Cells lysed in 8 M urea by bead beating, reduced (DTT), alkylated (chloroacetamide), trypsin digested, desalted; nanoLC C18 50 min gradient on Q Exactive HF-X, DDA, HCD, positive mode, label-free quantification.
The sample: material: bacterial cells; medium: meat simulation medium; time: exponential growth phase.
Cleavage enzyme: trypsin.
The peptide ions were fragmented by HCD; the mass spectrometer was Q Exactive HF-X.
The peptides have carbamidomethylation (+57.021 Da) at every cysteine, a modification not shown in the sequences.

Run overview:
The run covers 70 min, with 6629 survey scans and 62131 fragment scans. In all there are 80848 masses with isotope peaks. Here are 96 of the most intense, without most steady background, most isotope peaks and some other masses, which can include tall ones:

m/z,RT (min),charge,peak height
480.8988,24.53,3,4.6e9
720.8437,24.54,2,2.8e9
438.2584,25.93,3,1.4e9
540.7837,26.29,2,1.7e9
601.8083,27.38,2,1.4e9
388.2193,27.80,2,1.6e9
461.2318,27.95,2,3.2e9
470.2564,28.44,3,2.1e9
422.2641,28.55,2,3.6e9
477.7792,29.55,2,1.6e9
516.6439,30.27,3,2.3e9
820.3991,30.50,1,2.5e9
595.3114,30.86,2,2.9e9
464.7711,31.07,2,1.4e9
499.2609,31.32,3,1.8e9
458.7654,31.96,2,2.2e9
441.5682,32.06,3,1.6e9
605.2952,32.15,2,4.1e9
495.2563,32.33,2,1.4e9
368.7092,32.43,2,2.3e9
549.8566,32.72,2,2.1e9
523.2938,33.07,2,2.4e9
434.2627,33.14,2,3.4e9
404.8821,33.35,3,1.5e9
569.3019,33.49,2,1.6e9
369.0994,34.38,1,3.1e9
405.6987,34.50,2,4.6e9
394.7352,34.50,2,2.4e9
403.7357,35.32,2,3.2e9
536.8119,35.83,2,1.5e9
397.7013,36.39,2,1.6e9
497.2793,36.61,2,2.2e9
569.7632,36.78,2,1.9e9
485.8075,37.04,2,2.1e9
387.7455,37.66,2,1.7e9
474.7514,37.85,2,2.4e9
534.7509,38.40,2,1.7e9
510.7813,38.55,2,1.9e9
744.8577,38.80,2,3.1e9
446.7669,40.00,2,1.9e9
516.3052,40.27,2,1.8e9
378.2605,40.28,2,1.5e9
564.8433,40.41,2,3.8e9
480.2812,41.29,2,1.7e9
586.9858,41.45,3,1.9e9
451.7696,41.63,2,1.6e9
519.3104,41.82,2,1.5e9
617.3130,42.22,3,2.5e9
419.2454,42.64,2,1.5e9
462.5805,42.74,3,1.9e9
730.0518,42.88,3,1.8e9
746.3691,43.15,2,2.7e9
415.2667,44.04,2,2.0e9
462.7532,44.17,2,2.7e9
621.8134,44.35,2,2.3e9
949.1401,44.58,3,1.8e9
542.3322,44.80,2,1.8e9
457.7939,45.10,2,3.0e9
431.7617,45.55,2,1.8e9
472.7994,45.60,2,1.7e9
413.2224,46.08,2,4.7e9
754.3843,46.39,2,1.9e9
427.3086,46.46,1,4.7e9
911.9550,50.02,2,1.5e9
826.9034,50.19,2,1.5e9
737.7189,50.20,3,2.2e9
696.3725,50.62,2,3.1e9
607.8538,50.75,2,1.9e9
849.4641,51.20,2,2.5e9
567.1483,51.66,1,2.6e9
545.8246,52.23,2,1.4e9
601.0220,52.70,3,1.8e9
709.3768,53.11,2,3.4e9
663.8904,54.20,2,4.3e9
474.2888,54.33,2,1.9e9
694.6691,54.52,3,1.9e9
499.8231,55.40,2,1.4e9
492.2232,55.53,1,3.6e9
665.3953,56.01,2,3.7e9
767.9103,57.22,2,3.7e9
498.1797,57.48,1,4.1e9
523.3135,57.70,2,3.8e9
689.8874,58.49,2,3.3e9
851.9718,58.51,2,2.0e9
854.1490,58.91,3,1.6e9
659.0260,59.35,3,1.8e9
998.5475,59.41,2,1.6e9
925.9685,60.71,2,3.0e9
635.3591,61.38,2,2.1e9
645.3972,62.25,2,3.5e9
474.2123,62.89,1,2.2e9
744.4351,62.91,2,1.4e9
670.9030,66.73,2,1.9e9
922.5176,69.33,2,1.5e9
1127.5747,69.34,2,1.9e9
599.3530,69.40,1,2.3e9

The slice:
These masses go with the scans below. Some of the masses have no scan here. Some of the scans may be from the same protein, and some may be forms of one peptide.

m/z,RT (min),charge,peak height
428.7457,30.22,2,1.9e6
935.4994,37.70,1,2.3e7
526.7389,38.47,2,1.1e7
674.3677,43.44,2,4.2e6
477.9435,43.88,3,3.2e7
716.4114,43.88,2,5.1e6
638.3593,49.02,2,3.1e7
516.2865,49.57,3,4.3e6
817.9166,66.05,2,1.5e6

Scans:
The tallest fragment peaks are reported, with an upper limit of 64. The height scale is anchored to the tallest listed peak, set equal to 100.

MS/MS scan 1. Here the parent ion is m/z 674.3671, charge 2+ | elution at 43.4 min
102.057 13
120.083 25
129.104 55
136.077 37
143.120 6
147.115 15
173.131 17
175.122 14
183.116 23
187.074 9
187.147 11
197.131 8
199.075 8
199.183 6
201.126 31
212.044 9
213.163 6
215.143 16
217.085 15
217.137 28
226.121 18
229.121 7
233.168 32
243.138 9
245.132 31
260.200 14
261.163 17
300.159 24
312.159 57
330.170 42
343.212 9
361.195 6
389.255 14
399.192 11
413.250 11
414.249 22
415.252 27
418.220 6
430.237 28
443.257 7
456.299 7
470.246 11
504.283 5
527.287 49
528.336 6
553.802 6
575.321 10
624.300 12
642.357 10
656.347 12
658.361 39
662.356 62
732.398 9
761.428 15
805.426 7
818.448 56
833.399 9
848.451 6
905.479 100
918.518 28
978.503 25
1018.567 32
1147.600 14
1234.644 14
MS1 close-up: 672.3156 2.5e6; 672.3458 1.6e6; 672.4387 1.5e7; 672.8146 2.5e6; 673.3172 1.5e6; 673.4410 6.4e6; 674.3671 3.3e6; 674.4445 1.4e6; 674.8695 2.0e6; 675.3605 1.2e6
Proposed peptide: ISELSGVSADTIR (almost certain)
From: MerR family transcriptional regulator (RAK27_17290, A0AAW9K9Y9)
Assignments: immonium E (102.057); a2 (173.131); y1 (175.122); b2-H2O (183.116); b2 (201.126); b3-H2O (312.159); b3 (330.170); y3 (389.255); b4 (443.257); y4 (504.283); y5 (575.321); y6 (662.356); y7 (761.428); y8 (818.448); y9 (905.479); y10 (1018.567); y11 (1147.600); y12 (1234.644)

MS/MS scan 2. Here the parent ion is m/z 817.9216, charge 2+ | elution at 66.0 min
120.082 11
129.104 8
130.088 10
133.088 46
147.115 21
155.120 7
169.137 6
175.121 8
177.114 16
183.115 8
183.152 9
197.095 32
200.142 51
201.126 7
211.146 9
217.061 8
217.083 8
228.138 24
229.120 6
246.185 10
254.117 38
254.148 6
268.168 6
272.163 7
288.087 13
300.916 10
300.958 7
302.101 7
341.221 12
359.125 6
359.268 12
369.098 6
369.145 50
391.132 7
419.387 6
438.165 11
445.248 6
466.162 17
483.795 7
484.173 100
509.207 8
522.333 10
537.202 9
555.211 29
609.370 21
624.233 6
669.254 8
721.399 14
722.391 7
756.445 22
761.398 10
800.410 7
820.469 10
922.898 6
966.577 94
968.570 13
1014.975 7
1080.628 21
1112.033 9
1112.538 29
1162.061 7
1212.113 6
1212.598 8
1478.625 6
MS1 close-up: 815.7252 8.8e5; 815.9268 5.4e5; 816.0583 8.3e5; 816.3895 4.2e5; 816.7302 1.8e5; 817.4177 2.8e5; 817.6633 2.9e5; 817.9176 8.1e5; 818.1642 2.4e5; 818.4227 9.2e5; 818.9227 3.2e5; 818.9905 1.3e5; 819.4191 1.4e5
Proposed peptide: VN(-17.03)GDDANPIFSYLVK (more likely than not)
From: Glutathione peroxidase (RAK27_12795, A0AAW9JW64), if the peptide is right
Assignments: immonium F (120.082); y1-H2O (129.104); y1-NH3 (130.088); y1 (147.115); internal PI-CO (183.152); b2 (197.095); internal PI (211.146); y2 (246.185); b3 (254.117); internal GDD (288.087); internal DDA (302.101); internal GDDA (359.125); y3 (359.268); b4 (369.145); internal PIFS (445.248); b5-H2O (466.162); y8^2 (483.795); b5 (484.173); y4 (522.333); b6-H2O (537.202); b6 (555.211); y5 (609.370); b7 (669.254); internal PIFSYL (721.399); y6 (756.445); y8 (966.577); y9 (1080.628)

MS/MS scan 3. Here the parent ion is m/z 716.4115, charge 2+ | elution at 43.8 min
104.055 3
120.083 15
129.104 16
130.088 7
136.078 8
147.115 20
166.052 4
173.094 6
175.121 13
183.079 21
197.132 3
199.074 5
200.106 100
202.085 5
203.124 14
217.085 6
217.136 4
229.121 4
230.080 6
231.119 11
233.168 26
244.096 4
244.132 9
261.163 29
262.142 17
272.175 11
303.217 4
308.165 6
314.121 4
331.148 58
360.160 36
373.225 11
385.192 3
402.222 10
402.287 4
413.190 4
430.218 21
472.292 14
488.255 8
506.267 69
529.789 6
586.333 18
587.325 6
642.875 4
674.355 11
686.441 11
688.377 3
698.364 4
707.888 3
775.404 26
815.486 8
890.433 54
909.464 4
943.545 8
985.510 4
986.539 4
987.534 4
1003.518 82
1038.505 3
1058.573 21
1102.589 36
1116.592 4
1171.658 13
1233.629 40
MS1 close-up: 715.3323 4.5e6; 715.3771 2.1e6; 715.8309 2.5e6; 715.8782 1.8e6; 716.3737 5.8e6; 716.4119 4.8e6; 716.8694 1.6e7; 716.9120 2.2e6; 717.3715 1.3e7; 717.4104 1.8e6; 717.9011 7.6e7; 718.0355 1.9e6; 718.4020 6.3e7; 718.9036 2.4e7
Proposed peptide: FLIDQEGNIVKR (almost certain)
From: Glutathione peroxidase (RAK27_12795, A0AAW9JW64)
Assignments: immonium F (120.083); y1 (175.121); a2 (233.168); b2 (261.163); y2 (303.217); y3 (402.287); y9^2 (529.789); y10^2 (586.333); y11^2 (642.875); y6 (686.441); y7 (815.486); y8 (943.545); y9 (1058.573); y10 (1171.658)

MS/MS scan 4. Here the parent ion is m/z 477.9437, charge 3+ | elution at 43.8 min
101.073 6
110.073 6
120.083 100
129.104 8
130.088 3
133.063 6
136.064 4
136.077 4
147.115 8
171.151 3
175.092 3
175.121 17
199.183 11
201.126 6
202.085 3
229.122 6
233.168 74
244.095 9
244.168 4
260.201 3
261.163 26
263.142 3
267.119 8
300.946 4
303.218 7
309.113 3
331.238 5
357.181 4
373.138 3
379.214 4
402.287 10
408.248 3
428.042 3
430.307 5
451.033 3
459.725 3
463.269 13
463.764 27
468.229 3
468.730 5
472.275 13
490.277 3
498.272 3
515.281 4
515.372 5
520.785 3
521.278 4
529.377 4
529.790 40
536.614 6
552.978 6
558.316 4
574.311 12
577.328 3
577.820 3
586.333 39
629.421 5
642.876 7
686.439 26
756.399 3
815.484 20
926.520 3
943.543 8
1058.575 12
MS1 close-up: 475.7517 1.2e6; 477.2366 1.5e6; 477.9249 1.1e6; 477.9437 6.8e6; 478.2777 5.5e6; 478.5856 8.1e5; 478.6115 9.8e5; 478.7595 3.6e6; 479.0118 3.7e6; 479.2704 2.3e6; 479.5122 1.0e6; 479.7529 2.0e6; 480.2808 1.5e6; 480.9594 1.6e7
The same neutral mass as scan 3, at another charge and at about the same time. Recurring here: that scan's y3, y6, y7, y8, y9, y9^2, y10^2 and y11^2.
Proposed peptide: FLIDQEGNIVKR (almost certain)
From: Glutathione peroxidase (RAK27_12795, A0AAW9JW64)
Assignments: immonium Q (101.073); immonium F (120.083); y1 (175.121); internal ID-CO (201.126); internal ID (229.122); a2 (233.168); internal DQ (244.095); b2 (261.163); y2 (303.218); internal IDQ (357.181); internal DQE (373.138); y3 (402.287); y7^2 (408.248); y8-H2O^2 (463.269); y8-NH3^2 (463.764); y8^2 (472.275); y4 (515.372); y9-H2O^2 (520.785); y9-NH3^2 (521.278); y9^2 (529.790); y10-H2O^2 (577.328); y10-NH3^2 (577.820); y10^2 (586.333); y5 (629.421); y11^2 (642.876); y6 (686.439); y7 (815.484); y8-NH3 (926.520); y8 (943.543); y9 (1058.575)

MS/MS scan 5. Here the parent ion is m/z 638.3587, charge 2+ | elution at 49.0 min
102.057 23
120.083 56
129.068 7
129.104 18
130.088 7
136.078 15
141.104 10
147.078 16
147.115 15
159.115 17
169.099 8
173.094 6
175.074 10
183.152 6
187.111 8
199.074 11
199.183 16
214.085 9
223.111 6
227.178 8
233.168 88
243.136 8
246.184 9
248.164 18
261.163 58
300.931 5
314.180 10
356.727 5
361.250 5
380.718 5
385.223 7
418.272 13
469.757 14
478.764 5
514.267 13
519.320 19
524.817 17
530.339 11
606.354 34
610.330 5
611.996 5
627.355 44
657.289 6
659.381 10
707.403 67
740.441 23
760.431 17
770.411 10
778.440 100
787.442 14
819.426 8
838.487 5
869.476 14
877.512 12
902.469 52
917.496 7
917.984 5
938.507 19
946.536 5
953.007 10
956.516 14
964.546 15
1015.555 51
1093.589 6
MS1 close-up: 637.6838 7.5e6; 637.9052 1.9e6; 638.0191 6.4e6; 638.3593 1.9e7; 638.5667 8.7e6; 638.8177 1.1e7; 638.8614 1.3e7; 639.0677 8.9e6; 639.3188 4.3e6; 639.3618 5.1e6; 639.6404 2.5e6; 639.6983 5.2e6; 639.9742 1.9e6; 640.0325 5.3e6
Relative to scan 3, the neutral mass is about 156.11 Da lighter. Shared peaks include that scan's b2. Moved by the same mass: scan 3's y2 to 147.115 (y1 here), y3 to 246.184 (y2 here), y6 to 530.339 (y5 here), y7 to 659.381 (y6 here), y8 to 787.442 (y7 here).
Proposed peptide: FLIDQEGNIVK (almost certain)
From: Glutathione peroxidase (RAK27_12795, A0AAW9JW64)
Assignments: immonium E (102.057); immonium F (120.083); y1-H2O (129.104); y1-NH3 (130.088); y1 (147.115); a2 (233.168); y2 (246.184); b2 (261.163); y7-H2O^2 (385.223); y5 (530.339); y6 (659.381); y7-NH3 (770.411); y7 (787.442); y8 (902.469); y9 (1015.555)

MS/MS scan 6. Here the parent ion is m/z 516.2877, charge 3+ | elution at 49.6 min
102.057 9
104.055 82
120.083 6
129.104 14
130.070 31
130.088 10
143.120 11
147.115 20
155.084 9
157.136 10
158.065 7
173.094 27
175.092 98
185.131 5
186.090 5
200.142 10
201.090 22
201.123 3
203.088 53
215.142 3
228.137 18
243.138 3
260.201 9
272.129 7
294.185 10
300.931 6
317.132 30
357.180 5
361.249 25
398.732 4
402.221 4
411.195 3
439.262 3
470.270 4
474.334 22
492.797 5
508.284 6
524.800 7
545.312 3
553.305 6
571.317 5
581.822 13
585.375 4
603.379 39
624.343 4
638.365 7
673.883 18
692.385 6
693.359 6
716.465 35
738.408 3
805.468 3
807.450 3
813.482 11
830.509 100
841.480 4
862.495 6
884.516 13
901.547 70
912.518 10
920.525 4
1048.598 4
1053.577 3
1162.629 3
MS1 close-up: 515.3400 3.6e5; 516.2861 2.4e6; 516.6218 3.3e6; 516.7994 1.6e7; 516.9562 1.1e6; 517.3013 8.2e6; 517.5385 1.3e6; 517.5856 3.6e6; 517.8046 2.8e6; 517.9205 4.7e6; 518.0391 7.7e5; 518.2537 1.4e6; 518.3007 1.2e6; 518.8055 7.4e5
Proposed peptide: AEALNGAIDRLEFK (almost certain)
From: MerR family transcriptional regulator (RAK27_17290, A0AAW9K9Y9)
Assignments: immonium E (102.057); immonium F (120.083); y1-H2O (129.104); y1-NH3 (130.088); y1 (147.115); a2 (173.094); b2 (201.090); b3 (272.129); y2 (294.185); y9^2 (524.800); y10^2 (581.822); y11^2 (638.365); y12^2 (673.883); y13^2 (738.408); y6 (807.450); y7 (920.525); y9 (1048.598); y10 (1162.629)
Likely interfering peptide: MANLEITLK, charge 2, m/z 516.80; its peaks: b2 (203.088); y2 (260.201); b3 (317.132); y3 (361.249); y4 (474.334); y5 (603.379); y6 (716.465); y7 (830.509); y8 (901.547)

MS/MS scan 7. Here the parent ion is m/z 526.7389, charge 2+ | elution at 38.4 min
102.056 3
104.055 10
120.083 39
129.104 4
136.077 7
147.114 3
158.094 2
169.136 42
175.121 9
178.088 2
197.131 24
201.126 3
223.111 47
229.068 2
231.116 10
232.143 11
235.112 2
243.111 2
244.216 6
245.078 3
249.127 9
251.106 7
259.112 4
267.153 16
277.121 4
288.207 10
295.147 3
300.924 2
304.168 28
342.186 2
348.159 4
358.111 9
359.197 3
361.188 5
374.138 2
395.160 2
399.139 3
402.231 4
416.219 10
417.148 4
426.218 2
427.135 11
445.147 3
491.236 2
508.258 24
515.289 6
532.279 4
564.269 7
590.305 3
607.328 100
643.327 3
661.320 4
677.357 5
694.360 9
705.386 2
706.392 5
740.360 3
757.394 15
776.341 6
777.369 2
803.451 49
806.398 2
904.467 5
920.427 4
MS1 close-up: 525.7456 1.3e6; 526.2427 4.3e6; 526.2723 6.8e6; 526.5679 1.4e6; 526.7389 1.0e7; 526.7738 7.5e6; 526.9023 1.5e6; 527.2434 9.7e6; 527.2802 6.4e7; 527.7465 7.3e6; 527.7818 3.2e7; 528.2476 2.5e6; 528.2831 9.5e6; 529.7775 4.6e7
Proposed peptide: EFDEEDLR (highly likely)
From: MerR family transcriptional regulator (RAK27_17290, A0AAW9K9Y9)
Assignments: a1 (102.056); immonium F (120.083); y1-NH3 (158.094); y1 (175.121); a2 (249.127); b2-H2O (259.112); b2 (277.121); y2 (288.207); b3-H2O (374.138); y4 (532.279); y5 (661.320)

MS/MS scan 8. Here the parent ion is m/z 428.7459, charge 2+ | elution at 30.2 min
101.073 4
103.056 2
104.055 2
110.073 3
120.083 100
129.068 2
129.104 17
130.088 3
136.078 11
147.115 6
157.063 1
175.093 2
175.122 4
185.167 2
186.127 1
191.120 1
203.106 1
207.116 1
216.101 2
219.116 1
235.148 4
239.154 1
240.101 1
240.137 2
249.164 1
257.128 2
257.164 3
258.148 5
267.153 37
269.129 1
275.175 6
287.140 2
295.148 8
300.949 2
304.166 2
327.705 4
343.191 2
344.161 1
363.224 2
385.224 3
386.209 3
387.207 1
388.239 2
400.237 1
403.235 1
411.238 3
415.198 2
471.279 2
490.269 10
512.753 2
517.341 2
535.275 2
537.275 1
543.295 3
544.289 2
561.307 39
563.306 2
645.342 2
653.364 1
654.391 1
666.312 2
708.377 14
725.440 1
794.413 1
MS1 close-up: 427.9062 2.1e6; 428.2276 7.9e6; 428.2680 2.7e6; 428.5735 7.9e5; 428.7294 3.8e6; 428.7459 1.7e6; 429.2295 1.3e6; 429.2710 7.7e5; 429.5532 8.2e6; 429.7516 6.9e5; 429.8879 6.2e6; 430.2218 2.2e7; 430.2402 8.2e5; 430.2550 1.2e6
Proposed peptide: MAHSIGLK (highly likely)
From: 6-phospho-alpha-glucosidase (RAK27_01595, A0AAW9K4U6)
Assignments: immonium M (104.055); immonium H (110.073); y1-H2O (129.104); y1-NH3 (130.088); y1 (147.115); a2 (175.093); y6^2 (327.705); y7^2 (363.224); y5 (517.341); y7 (725.440)
Likely interfering peptide: FFASQQK, charge 2, m/z 428.23; its peaks: y2 (275.175); b2 (295.148); y3 (403.235); y4 (490.269); y5 (561.307); y6 (708.377)

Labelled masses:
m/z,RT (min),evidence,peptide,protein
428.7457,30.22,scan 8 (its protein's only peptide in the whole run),MAHSIGLK,6-phospho-alpha-glucosidase (A0AAW9K4U6) (rests on one peptide)
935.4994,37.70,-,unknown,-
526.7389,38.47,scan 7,EFDEEDLR,MerR family transcriptional regulator (A0AAW9K9Y9)
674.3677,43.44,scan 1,ISELSGVSADTIR,MerR family transcriptional regulator (A0AAW9K9Y9)
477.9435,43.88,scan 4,FLIDQEGNIVKR,Glutathione peroxidase (A0AAW9JW64)
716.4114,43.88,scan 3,FLIDQEGNIVKR,Glutathione peroxidase (A0AAW9JW64)
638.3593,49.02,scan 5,FLIDQEGNIVK,Glutathione peroxidase (A0AAW9JW64)
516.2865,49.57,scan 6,AEALNGAIDRLEFK,MerR family transcriptional regulator (A0AAW9K9Y9)
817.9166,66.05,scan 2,VN(-17.03)GDDANPIFSYLVK (uncertain),"Glutathione peroxidase (A0AAW9JW64), if the peptide is right"

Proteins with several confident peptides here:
- Scans 1, 6 and 7: 3 peptides of MerR family transcriptional regulator (RAK27_17290, A0AAW9K9Y9). These scans cover residues 6-18, 38-45 and 95-108 of its 130 residues.
- Scans 3, 4 and 5: 2 peptides of Glutathione peroxidase (RAK27_12795, A0AAW9JW64). These scans cover residues 127-138 of its 159 residues. Scan 2 may belong here too.